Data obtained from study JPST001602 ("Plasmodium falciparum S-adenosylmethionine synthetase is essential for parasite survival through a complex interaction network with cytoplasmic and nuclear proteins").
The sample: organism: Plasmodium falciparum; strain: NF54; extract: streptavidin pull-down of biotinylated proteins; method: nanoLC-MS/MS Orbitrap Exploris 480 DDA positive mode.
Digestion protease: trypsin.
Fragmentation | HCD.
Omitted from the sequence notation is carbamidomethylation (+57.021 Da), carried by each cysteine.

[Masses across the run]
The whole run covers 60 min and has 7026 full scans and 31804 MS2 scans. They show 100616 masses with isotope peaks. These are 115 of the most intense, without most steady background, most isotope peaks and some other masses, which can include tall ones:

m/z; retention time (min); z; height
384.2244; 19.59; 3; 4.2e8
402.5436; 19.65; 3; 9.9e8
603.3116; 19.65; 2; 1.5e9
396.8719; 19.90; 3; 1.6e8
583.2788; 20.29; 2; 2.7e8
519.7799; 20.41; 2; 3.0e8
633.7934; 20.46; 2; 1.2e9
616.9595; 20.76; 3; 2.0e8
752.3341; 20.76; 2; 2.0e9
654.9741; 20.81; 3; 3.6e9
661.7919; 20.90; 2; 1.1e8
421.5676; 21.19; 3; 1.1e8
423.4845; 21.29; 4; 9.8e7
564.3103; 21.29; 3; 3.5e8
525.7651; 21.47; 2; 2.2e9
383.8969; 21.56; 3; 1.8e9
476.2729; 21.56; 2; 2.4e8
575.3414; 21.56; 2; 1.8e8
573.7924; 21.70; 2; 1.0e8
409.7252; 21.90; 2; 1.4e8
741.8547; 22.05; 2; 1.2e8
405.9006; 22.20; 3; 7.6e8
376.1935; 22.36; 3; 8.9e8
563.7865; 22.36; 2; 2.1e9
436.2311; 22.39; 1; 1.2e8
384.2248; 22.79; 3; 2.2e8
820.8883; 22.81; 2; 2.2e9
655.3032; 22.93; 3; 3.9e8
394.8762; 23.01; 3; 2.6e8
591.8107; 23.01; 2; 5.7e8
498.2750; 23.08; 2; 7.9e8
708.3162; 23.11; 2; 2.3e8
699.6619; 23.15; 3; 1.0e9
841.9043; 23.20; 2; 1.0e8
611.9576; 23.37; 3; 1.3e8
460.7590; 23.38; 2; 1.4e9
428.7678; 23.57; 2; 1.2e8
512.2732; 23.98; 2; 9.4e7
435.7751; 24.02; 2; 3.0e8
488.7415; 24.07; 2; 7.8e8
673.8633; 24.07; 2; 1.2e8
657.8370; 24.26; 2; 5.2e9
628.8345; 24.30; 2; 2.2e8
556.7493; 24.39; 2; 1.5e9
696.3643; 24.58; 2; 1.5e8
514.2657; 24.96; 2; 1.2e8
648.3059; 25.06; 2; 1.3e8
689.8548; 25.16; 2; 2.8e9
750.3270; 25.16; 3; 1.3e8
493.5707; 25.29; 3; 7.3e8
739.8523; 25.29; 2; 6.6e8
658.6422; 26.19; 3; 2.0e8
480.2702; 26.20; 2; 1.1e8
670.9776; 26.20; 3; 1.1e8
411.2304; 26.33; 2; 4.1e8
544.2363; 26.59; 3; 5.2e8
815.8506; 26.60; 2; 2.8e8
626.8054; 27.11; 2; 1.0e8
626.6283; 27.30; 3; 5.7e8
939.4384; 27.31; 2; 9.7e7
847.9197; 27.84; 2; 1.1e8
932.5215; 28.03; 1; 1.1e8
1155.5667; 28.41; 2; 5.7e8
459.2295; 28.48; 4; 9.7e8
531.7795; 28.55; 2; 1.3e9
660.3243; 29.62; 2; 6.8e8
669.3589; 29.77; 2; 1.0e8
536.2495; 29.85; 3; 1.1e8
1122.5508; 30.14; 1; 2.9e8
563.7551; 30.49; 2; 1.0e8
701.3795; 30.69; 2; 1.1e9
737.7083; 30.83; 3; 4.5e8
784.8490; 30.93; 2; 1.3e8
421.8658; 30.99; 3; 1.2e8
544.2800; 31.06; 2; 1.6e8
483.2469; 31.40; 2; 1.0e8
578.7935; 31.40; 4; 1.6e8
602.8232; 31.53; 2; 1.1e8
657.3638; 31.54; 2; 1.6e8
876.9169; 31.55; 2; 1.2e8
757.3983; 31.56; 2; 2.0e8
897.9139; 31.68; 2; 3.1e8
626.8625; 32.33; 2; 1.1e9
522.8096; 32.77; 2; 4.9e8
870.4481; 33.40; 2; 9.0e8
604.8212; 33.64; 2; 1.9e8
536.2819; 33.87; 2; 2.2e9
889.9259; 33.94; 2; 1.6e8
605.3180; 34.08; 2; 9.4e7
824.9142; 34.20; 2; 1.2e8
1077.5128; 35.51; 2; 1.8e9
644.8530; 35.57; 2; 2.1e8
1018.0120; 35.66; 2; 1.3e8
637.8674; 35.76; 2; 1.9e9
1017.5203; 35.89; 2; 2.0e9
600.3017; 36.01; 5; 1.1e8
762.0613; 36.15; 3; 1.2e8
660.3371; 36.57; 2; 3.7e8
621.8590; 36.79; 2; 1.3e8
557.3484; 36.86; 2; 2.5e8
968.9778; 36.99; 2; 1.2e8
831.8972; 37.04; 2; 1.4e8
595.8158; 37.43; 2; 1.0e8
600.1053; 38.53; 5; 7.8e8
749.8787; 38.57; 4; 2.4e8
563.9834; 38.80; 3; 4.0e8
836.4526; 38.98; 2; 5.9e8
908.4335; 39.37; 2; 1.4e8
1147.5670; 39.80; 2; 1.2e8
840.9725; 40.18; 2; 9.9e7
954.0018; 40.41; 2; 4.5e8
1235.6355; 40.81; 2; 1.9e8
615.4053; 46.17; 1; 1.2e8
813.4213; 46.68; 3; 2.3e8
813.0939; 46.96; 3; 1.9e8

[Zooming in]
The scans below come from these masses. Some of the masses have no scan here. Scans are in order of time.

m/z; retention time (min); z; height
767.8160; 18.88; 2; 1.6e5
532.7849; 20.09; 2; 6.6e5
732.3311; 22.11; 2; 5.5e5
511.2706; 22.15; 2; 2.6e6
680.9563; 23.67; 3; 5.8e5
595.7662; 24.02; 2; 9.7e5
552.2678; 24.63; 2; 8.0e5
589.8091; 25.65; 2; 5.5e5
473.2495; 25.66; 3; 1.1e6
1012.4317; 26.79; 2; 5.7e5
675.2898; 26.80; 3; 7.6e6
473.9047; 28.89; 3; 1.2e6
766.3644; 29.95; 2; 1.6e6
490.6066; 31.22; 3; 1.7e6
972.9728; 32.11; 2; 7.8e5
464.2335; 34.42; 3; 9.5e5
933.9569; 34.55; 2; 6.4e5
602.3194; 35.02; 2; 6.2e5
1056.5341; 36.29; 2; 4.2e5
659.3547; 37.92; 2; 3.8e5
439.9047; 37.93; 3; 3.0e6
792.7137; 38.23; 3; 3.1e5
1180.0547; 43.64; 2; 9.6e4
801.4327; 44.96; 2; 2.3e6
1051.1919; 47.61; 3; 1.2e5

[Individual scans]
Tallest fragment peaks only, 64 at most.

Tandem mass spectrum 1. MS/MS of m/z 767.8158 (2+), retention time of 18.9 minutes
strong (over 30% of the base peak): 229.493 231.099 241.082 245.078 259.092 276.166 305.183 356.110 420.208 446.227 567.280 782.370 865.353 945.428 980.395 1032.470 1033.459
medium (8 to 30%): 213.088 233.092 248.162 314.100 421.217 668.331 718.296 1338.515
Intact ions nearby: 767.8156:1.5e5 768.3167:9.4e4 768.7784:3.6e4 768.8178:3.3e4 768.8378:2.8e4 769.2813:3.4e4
Top hit: EEDESYNTFN[Deamidated]GTK
Estimated probability: 99%
Labelled peaks:
420.21	y4
782.37	y7
245.08	ED internal
305.18	y3
241.08	b2-H2O
356.11	b3-H2O
231.10	a2
945.43	y8
567.28	y5
1032.47	y9
259.09	b2
668.33	y6
248.16	y2

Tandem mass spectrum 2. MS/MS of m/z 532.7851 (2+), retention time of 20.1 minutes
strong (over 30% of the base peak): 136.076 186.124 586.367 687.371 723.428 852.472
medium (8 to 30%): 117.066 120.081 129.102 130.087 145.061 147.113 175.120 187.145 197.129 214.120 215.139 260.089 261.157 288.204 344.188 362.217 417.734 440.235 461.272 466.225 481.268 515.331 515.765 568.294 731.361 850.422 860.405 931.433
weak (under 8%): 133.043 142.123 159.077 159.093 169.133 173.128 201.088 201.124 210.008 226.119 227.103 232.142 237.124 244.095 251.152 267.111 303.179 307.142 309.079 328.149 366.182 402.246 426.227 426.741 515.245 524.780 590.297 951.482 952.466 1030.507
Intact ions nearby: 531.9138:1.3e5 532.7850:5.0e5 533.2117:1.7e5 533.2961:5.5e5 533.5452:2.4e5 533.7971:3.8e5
Top hit: LTYPETVNK
Estimated probability: 99%
Labelled peaks:
136.08	Imm-Y
687.37	y6
129.10	y1-H2O
187.15	a2
215.14	b2
147.11	y1
850.42	y7
197.13	b2-H2O
261.16	y2
461.27	y4
344.19	y6(2+)
130.09	y1-NH3
328.15	PET internal
951.48	y8
Apparently also in the isolation window: NVEHALNLR, 2+, precursor 533.29. Ions: y1 175.12, b2 214.12, y2 288.20, y3 402.25, y4 515.33, y5 586.37, y6 723.43, y7 852.47

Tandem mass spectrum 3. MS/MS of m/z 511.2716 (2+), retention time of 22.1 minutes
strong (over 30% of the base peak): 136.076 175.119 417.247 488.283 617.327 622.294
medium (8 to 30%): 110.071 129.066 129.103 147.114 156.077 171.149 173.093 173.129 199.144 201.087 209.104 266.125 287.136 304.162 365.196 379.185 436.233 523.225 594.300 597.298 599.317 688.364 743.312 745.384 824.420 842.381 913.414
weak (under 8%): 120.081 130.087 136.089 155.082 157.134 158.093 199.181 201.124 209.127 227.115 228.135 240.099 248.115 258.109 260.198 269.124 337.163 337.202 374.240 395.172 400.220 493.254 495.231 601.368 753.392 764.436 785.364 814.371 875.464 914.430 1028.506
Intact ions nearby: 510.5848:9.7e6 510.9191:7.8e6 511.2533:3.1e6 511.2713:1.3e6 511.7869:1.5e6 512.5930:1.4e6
Top hit: EQYNINIK
Estimated probability: 80%
Labelled peaks:
136.08	Imm-Y
147.11	y1
129.10	y1-H2O
240.10	b2-H2O
764.44	y6
260.20	y2
258.11	b2
374.24	y3
601.37	y5
130.09	y1-NH3
875.46	y7-NH3

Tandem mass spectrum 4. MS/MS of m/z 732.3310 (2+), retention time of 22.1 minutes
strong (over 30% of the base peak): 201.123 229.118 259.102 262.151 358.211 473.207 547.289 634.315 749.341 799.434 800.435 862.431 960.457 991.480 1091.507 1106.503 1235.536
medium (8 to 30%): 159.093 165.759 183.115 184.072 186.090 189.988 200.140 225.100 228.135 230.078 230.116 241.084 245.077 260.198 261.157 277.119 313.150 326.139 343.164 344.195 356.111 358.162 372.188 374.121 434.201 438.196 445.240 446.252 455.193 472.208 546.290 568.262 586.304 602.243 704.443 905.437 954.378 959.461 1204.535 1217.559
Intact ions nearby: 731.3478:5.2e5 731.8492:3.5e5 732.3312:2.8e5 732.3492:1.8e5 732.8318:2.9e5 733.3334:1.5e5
Top hit: VEEDEIDSIGDSR
Estimated probability: 99%
Labelled peaks:
749.34	y7
201.12	a2
262.15	y2
229.12	b2
1235.54	y11
862.43	y8
634.32	y6
1106.50	y10
547.29	y5
991.48	y9
434.20	y4
358.16	b3
374.12	EED internal
356.11	EED-H2O internal

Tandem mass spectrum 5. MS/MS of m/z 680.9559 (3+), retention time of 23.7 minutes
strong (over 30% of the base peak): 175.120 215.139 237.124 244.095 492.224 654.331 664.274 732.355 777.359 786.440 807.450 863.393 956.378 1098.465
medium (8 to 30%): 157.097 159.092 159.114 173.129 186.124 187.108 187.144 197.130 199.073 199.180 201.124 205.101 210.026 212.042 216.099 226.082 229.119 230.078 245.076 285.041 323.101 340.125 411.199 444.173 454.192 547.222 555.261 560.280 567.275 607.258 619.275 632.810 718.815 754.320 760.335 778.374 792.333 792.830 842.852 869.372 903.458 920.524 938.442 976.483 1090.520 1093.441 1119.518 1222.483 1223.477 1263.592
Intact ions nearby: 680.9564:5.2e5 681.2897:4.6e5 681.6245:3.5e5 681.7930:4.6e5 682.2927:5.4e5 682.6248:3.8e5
Top hit: ENNVM[Oxidation]TIEHSDFDGMER selected as M+1
Estimated probability: 99%
Labelled peaks:
956.38	y8
492.22	y4
244.10	b2
175.12	y1
340.13	b3-H2O
226.08	b2-H2O
792.83	y13(2+) isotope
1093.44	y9
760.34	y13-CH4SO(2+)
754.32	y6
547.22	y9(2+)
216.10	a2
1223.48	y10 isotope
1222.48	y10
792.33	y13(2+)
718.82	y12(2+)
607.26	y5

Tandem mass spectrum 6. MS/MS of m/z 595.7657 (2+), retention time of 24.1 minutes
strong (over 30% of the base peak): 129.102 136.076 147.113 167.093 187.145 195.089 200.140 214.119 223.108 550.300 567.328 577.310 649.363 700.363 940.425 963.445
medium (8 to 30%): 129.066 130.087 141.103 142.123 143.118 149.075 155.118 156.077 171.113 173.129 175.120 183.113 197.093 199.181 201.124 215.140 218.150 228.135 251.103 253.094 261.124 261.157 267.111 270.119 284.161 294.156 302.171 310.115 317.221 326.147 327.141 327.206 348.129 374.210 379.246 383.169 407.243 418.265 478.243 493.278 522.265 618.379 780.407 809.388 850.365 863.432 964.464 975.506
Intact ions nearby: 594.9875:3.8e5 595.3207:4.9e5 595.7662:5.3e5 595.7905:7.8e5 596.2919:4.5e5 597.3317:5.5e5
Top hit: SYMCPYIEK
Estimated probability: 98%
Labelled peaks:
223.11	a2
136.08	Imm-Y
649.36	y5
129.10	y1-H2O
147.11	y1
940.43	y7
130.09	y1-NH3
251.10	b2
809.39	y6
374.21	PYI internal
Apparently also in the isolation window: VAIHEVMEQQTVTVAK, 3+, precursor 594.99. Ions: b2 171.11, y2 218.15, y3 317.22, y4 418.27, b5 550.30, y6 618.38, b7 780.41

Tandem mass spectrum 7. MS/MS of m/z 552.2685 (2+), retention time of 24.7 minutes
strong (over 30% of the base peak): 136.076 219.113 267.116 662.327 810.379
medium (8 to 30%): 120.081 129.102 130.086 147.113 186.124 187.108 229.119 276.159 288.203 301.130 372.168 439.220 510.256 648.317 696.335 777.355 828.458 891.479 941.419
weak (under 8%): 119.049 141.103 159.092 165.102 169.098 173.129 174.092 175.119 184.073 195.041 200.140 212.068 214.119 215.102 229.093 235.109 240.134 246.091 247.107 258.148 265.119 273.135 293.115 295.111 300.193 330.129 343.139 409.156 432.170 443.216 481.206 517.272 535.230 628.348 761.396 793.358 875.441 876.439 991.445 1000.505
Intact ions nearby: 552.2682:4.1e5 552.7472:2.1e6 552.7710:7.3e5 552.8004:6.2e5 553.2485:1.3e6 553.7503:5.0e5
Top hit: NNNLMNDLR
Estimated probability: 90%
Labelled peaks:
288.20	y2
648.32	y5
229.09	b2
175.12	y1
212.07	b2-NH3
875.44	y7
761.40	y6
517.27	y4
343.14	b3
Apparently also in the isolation window: YMNWAYEK, 2+, precursor 552.75. Ions: y1 147.11, b2 295.11, b3 409.16, y3 439.22, y4 510.26, y5 696.34, y6 810.38, y7 941.42

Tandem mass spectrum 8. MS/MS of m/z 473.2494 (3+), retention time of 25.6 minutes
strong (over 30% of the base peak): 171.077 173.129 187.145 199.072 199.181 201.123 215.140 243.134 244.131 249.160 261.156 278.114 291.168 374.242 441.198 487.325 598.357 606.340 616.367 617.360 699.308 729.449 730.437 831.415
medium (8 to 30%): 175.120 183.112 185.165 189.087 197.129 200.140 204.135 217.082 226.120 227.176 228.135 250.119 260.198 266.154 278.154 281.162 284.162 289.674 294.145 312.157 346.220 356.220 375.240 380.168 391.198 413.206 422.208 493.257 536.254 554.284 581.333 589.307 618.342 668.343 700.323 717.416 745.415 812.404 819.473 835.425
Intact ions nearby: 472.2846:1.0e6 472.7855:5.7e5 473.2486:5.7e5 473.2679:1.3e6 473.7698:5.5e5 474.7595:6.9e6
Top hit: IGAHNLLYNMSGK
Estimated probability: 90%
Labelled peaks:
291.17	y3
699.31	y6
606.34	b6
204.14	y2
493.26	b5
536.25	y5
589.31	b6-NH3
812.40	y7
422.21	y4

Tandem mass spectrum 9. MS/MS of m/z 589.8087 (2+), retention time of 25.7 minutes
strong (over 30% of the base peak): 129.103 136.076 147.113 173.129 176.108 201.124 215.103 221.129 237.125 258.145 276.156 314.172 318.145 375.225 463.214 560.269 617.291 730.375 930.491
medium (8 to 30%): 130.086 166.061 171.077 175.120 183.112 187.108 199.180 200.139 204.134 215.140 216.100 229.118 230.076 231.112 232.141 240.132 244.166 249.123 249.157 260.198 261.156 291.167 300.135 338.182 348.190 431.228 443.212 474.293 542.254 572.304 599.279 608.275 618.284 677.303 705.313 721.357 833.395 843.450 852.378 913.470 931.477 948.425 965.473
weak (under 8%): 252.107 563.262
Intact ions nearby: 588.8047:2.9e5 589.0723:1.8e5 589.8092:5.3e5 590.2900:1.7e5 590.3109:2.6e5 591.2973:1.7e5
Top hit: FTSIIGPN[Deamidated]GSGK
Estimated probability: 98%
Labelled peaks:
129.10	y1-H2O
617.29	y7
147.11	y1
730.38	y8
318.15	b3-H2O
560.27	y6
221.13	a2
930.49	y10
463.21	y5
130.09	y1-NH3
187.11	y2-NH3
348.19	y4
249.12	b2
231.11	b2-H2O
599.28	y7-H2O
431.23	b4-H2O
542.25	y6-H2O
204.13	y2
913.47	y10-NH3
843.45	y9
291.17	y3

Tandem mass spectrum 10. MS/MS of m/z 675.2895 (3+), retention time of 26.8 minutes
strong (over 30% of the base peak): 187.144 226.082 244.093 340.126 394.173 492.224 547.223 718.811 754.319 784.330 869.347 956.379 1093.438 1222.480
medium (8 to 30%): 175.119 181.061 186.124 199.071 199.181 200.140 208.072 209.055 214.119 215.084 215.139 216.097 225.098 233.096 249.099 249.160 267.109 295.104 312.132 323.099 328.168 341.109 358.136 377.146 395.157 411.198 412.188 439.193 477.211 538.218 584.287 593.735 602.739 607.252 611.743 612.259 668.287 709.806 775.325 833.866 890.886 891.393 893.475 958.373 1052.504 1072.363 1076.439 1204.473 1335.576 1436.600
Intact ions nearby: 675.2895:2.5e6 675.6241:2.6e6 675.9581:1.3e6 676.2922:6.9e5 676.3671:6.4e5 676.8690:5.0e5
Top hit: ENNVMTIEHSDFDGMER
Estimated probability: 99%
Labelled peaks:
956.38	y8
340.13	b3-H2O
784.33	y13(2+)
547.22	y9(2+)
1093.44	y9
492.22	y4
718.81	y12(2+)
226.08	b2-H2O
1222.48	y10
244.09	b2
187.14	TI-CO internal
754.32	y6
869.35	y7
186.12	NV-CO internal
358.14	b3
175.12	y1
668.29	y11(2+)
775.33	y13-H2O(2+)
602.74	y10-H2O(2+)
611.74	y10(2+)
267.11	EH internal
607.25	y5
341.11	b3-NH3
439.19	b4-H2O
538.22	y9-H2O(2+)
233.10	MT internal
215.14	TI internal
891.39	y15(2+) isotope
833.87	y14(2+)
709.81	y12-H2O(2+)
249.10	EH-H2O internal
1335.58	y11
215.08	MT-H2O internal
214.12	NV internal
216.10	a2
890.89	y15(2+)
1204.47	y10-H2O
225.10	HS internal

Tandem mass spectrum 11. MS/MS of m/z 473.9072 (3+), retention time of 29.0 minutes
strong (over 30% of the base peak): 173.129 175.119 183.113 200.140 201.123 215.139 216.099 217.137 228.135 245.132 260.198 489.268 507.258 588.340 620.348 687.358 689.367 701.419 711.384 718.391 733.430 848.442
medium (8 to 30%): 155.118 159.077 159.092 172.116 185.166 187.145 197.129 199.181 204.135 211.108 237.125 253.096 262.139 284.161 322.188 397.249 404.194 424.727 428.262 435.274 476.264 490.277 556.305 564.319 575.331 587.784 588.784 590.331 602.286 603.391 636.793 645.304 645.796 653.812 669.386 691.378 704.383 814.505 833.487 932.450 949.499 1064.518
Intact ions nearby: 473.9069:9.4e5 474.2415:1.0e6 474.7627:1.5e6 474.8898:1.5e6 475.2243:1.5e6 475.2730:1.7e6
Top hit: LNQDTHFELFR
Estimated probability: 99%
Labelled peaks:
200.14	a2
711.38	y5
175.12	y1
228.14	b2
848.44	y6
424.73	y6(2+)
1064.52	y8
564.32	y4
949.50	y7
322.19	y2
645.30	y10-NH3(2+)
653.81	y10(2+)
587.78	y9-H2O(2+)
435.27	y3
211.11	b2-NH3

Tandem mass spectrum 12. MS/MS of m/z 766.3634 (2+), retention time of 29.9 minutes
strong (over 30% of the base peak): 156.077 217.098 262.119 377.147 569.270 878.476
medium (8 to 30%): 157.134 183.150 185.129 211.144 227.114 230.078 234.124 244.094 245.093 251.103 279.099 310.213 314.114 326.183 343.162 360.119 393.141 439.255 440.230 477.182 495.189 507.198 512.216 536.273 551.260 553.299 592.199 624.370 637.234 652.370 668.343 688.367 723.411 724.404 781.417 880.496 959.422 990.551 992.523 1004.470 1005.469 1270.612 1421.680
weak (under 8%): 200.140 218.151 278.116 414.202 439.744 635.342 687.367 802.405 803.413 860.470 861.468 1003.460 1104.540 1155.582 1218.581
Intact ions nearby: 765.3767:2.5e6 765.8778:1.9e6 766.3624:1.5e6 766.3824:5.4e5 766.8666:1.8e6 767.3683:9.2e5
Top hit: FNDYNPLVENVAH
Estimated probability: 99%
Labelled peaks:
878.48	y8
377.15	b3
156.08	y1
262.12	b2
569.27	y5
227.11	y2
652.37	PLVENV internal
668.34	y6
553.30	PLVEN internal
992.52	y9
393.14	NDY internal
360.12	b3-NH3
245.09	b2-NH3
440.23	y4
230.08	ND internal
211.14	PL internal
251.10	DY-CO internal
183.15	PL-CO internal
781.42	y7
310.21	PLV internal
439.26	PLVE internal
551.26	y5-H2O
343.16	VEN internal
326.18	y3
234.12	a2
244.09	EN internal
1270.61	y11
279.10	DY internal
637.23	b5-NH3
1155.58	y10
414.20	ENVA internal
439.74	y8(2+)
860.47	y8-H2O
278.12	YN internal

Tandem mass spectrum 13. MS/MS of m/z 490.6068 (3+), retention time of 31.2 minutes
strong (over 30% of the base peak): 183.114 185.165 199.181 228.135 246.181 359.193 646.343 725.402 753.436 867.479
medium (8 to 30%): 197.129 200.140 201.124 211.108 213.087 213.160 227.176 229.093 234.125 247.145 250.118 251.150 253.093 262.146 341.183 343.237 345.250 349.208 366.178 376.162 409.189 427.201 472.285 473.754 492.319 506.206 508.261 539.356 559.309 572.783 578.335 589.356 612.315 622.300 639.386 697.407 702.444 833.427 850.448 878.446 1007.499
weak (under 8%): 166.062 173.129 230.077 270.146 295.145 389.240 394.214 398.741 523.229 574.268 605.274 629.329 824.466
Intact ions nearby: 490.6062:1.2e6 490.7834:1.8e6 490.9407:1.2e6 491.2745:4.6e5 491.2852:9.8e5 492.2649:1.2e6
Top hit: VLIHDFVSSLPDK
Estimated probability: 99%
Labelled peaks:
359.19	y3
185.17	a2
646.34	y6
725.40	b6
578.34	b5
572.78	y10(2+)
559.31	y5
366.18	IHD internal
213.16	b2
697.41	a6
1007.50	y9
341.18	y3-H2O
629.33	y11(2+)
824.47	b7

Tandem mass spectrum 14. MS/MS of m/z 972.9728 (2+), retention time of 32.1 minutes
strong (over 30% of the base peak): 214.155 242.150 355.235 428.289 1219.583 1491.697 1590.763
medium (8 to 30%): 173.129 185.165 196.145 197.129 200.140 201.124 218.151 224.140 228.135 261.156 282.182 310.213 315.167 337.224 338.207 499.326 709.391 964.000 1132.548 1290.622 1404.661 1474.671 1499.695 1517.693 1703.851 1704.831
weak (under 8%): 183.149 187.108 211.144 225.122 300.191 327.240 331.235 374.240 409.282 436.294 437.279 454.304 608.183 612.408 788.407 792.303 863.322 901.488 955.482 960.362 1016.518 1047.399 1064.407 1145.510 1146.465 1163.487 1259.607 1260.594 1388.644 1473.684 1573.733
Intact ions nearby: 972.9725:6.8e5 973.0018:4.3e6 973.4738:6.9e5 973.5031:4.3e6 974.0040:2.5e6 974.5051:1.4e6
Top hit: SINIEENEDINNWINK
Estimated probability: 90%
Labelled peaks:
315.17	b3
173.13	a2
261.16	y2
1517.69	y12
201.12	b2
1259.61	y10
1388.64	y11
788.41	y6
374.24	y3
901.49	y7
1016.52	y8

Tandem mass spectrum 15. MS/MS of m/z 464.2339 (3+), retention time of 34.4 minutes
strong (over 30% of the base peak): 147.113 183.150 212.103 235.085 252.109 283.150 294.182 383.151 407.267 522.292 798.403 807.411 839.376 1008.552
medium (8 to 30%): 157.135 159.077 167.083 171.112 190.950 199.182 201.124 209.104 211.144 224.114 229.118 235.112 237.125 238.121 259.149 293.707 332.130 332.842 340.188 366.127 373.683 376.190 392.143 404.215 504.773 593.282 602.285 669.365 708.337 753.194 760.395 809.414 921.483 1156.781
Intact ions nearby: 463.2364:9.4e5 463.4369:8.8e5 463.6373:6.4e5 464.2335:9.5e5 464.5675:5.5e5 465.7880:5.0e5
Top hit: MNHPLEFDLFK
Estimated probability: 99%
Labelled peaks:
294.18	y2
147.11	y1
1008.55	y8
522.29	y4
798.40	y6
383.15	b3
407.27	y3
669.37	y5
593.28	b5
602.29	PLEFD internal
366.13	b3-NH3
376.19	FDL internal
340.19	PLE internal
504.77	y8(2+)

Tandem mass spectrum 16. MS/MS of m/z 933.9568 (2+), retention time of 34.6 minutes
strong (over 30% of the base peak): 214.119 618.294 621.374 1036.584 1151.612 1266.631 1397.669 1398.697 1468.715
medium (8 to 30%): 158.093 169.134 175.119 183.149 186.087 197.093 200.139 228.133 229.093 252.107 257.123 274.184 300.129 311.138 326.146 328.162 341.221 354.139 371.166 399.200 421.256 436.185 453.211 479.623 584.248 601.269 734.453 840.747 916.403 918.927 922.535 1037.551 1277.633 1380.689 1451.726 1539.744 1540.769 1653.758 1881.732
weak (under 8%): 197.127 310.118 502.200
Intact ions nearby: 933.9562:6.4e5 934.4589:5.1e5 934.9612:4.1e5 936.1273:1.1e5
Top hit: VNNAAMDDNSTISLFVR
Estimated probability: 99%
Labelled peaks:
1468.72	y13
1397.67	y12
1266.63	y11
1151.61	y10
621.37	y5
214.12	b2
1036.58	y9
328.16	b3
175.12	y1
399.20	b4
922.54	y8
1539.74	y14
421.26	y3
300.13	NNA internal
158.09	y1-NH3
229.09	NN internal
186.09	NA internal
311.14	b3-NH3
734.45	y6
453.21	b5-NH3
371.17	NNAA internal
257.12	NAA internal
1653.76	y15
601.27	b6
197.09	b2-NH3
584.25	b6-NH3
274.18	y2

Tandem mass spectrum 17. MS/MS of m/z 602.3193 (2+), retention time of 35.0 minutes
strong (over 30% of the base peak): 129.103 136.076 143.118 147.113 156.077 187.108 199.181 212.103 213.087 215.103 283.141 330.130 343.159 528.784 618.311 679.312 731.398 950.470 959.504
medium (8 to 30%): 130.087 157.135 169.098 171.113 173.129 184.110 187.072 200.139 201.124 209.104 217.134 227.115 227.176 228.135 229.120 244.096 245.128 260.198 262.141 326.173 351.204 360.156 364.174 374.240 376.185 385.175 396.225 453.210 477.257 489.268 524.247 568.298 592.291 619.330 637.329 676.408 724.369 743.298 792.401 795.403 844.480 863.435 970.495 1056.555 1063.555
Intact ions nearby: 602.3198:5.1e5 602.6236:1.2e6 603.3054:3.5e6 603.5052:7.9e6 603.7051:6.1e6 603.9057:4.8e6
Top hit: FPDILEINDK
Estimated probability: 99%
Labelled peaks:
959.50	y8
528.78	y9(2+)
731.40	y6
618.31	y5
129.10	y1-H2O
147.11	y1
844.48	y7
326.17	PDI internal
489.27	y4
217.13	a2
360.16	b3
1056.56	y9
130.09	y1-NH3
376.19	y3
262.14	y2
245.13	b2
568.30	PDILE internal

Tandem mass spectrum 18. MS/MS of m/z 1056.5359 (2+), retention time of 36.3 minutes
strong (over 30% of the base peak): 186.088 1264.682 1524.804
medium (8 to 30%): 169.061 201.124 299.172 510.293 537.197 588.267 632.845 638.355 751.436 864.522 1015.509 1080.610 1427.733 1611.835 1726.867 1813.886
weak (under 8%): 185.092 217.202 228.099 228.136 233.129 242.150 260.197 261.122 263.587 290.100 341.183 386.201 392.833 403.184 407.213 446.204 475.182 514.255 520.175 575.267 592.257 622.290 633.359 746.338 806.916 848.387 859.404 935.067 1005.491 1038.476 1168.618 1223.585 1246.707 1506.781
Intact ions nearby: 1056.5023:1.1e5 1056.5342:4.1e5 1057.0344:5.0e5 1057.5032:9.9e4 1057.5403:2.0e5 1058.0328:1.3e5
Top hit: GQISDSPYPSSELLQSYLK
Estimated probability: 99%
Labelled peaks:
1264.68	y11
1524.80	y13
186.09	b2
1813.89	y16
169.06	b2-NH3
1611.84	y14
299.17	b3
638.36	y5
751.44	y6
1726.87	y15
201.12	IS internal
632.85	y11(2+)
864.52	y7
510.29	y4
1427.73	y12
1080.61	y9
588.27	b6
260.20	y2
386.20	b4
242.15	QI internal
233.13	PY-CO internal
848.39	b8
1506.78	y13-H2O
185.09	SP internal
290.10	SDS internal
261.12	PY internal
514.26	PSSEL internal
403.18	ISDS internal

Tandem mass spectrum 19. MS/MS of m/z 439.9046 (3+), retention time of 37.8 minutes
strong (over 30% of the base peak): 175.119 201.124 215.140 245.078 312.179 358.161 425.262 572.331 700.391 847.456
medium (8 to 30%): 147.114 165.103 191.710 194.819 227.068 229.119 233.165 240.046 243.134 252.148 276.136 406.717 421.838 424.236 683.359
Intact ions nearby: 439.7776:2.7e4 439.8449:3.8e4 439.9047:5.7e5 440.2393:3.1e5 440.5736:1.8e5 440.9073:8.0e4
Top hit: IEDIFQFLHR
Estimated probability: 99%
Labelled peaks:
847.46	y6
572.33	y4
201.12	DI-CO internal
700.39	y5
175.12	y1
245.08	ED internal
425.26	y3
215.14	a2
358.16	b3
312.18	y2
276.14	FQ internal
227.07	ED-H2O internal
424.24	y6(2+)
683.36	y5-NH3
229.12	DI internal
243.13	b2

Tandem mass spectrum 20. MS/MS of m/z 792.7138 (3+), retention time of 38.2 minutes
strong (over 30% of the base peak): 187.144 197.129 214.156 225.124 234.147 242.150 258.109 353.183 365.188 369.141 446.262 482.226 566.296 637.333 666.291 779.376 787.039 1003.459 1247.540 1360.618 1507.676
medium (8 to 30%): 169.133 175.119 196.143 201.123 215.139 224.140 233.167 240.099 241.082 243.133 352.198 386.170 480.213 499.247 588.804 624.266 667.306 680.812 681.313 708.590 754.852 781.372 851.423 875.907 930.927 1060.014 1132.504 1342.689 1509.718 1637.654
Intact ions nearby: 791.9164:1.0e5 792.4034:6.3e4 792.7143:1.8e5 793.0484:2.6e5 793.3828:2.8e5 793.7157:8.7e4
Top hit: QLQEQLEFLDESHIWDMSK
Estimated probability: 99%
Labelled peaks:
214.16	a2
353.18	b3-NH3
666.29	y5
365.19	y3
1247.54	y10
242.15	b2
787.04	p-NH3(3+)
1507.68	y12
234.15	y2
1003.46	y8
482.23	b4-NH3
779.38	y6
225.12	b2-NH3
258.11	QE internal
1360.62	y11
352.20	b3-H2O
240.10	QE-H2O internal
243.13	LE internal
681.31	y11(2+) isotope
930.93	y15-NH3(2+)
480.21	y4
215.14	LE-CO internal
680.81	y11(2+)
224.14	b2-H2O
1132.50	y9
851.42	b7-H2O
499.25	b4
624.27	y10(2+)

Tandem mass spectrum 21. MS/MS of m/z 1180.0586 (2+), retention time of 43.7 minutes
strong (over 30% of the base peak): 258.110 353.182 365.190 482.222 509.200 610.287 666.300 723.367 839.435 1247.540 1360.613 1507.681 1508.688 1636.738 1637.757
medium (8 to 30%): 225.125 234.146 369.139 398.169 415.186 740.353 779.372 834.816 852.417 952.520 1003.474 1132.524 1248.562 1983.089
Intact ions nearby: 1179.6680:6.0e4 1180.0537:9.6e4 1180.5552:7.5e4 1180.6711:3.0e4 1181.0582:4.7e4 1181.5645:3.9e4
Compared with scan 20, this peptide measures about 17.02 Da lighter. The peaks in common include scan 20's y3, y5, y6, y8, y9, y10, y11 and y12. Shifted by that mass: scan 20's b4 to 482.22.
Top hit: [Gln->pyro-Glu]-QLQEQLEFLDESHIWDMSK
Estimated probability: 99%
Labelled peaks:
353.18	b3
482.22	b4
1360.61	y11
1247.54	y10
1508.69	y12 isotope
723.37	b6
258.11	QE internal
666.30	y5
610.29	b5
1507.68	y12
365.19	y3
1636.74	y13
779.37	y6
1003.47	y8
852.42	b7
1132.52	y9
234.15	y2
225.13	b2

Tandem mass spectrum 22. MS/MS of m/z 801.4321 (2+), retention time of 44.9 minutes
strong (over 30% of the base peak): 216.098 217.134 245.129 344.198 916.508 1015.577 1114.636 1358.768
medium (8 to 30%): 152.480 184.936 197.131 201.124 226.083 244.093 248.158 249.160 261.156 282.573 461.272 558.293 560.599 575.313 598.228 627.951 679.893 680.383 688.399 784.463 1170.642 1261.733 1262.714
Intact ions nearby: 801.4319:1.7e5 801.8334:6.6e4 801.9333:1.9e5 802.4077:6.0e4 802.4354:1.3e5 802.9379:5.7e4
Top hit: NEPFVVDILNSLNK
Estimated probability: 99%
Labelled peaks:
245.13	PF internal
1015.58	y9
1114.64	y10
217.13	PF-CO internal
916.51	y8
216.10	a2
1358.77	y12
344.20	PFV internal
558.29	y5-NH3
244.09	b2
575.31	y5
1261.73	y11
688.40	y6
201.12	SL internal
226.08	b2-H2O
261.16	y2
461.27	y4
679.89	y12(2+)
784.46	y7-NH3

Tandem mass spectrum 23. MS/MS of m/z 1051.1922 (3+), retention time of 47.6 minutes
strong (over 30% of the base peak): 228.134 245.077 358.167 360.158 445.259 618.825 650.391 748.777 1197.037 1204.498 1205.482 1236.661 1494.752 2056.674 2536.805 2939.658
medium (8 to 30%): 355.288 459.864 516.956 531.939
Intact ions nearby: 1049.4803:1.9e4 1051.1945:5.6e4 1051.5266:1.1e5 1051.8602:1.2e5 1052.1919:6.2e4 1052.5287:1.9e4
Top hit: EDIFNENENVILNIEEPFDINNYIIK
Estimated probability: 60%
Labelled peaks:
1236.66	y10
1494.75	y12
228.13	LN internal
360.16	PFD internal
650.39	y5
358.17	b3
618.83	y10(2+)
1204.50	b10
245.08	b2

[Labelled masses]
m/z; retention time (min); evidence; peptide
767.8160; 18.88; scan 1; EEDESYNTFN[Deamidated]GTK
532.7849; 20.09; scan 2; LTYPETVNK
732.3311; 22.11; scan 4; VEEDEIDSIGDSR
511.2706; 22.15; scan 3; EQYNINIK (uncertain)
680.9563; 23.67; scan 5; ENNVM[Oxidation]TIEHSDFDGMER selected as M+1
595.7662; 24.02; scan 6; SYMCPYIEK
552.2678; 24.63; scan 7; NNNLMNDLR
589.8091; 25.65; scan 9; FTSIIGPN[Deamidated]GSGK
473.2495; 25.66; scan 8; IGAHNLLYNMSGK
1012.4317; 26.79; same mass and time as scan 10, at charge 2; ENNVMTIEHSDFDGMER
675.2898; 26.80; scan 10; ENNVMTIEHSDFDGMER
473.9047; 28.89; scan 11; LNQDTHFELFR
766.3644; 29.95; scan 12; FNDYNPLVENVAH
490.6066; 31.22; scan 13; VLIHDFVSSLPDK
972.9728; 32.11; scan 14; SINIEENEDINNWINK
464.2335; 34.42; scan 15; MNHPLEFDLFK
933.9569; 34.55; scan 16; VNNAAMDDNSTISLFVR
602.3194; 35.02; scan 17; FPDILEINDK
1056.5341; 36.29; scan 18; GQISDSPYPSSELLQSYLK
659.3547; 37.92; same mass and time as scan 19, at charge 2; IEDIFQFLHR
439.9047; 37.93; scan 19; IEDIFQFLHR
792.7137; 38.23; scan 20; QLQEQLEFLDESHIWDMSK
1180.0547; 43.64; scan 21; [Gln->pyro-Glu]-QLQEQLEFLDESHIWDMSK
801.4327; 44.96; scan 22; NEPFVVDILNSLNK
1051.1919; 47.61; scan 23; EDIFNENENVILNIEEPFDINNYIIK (uncertain)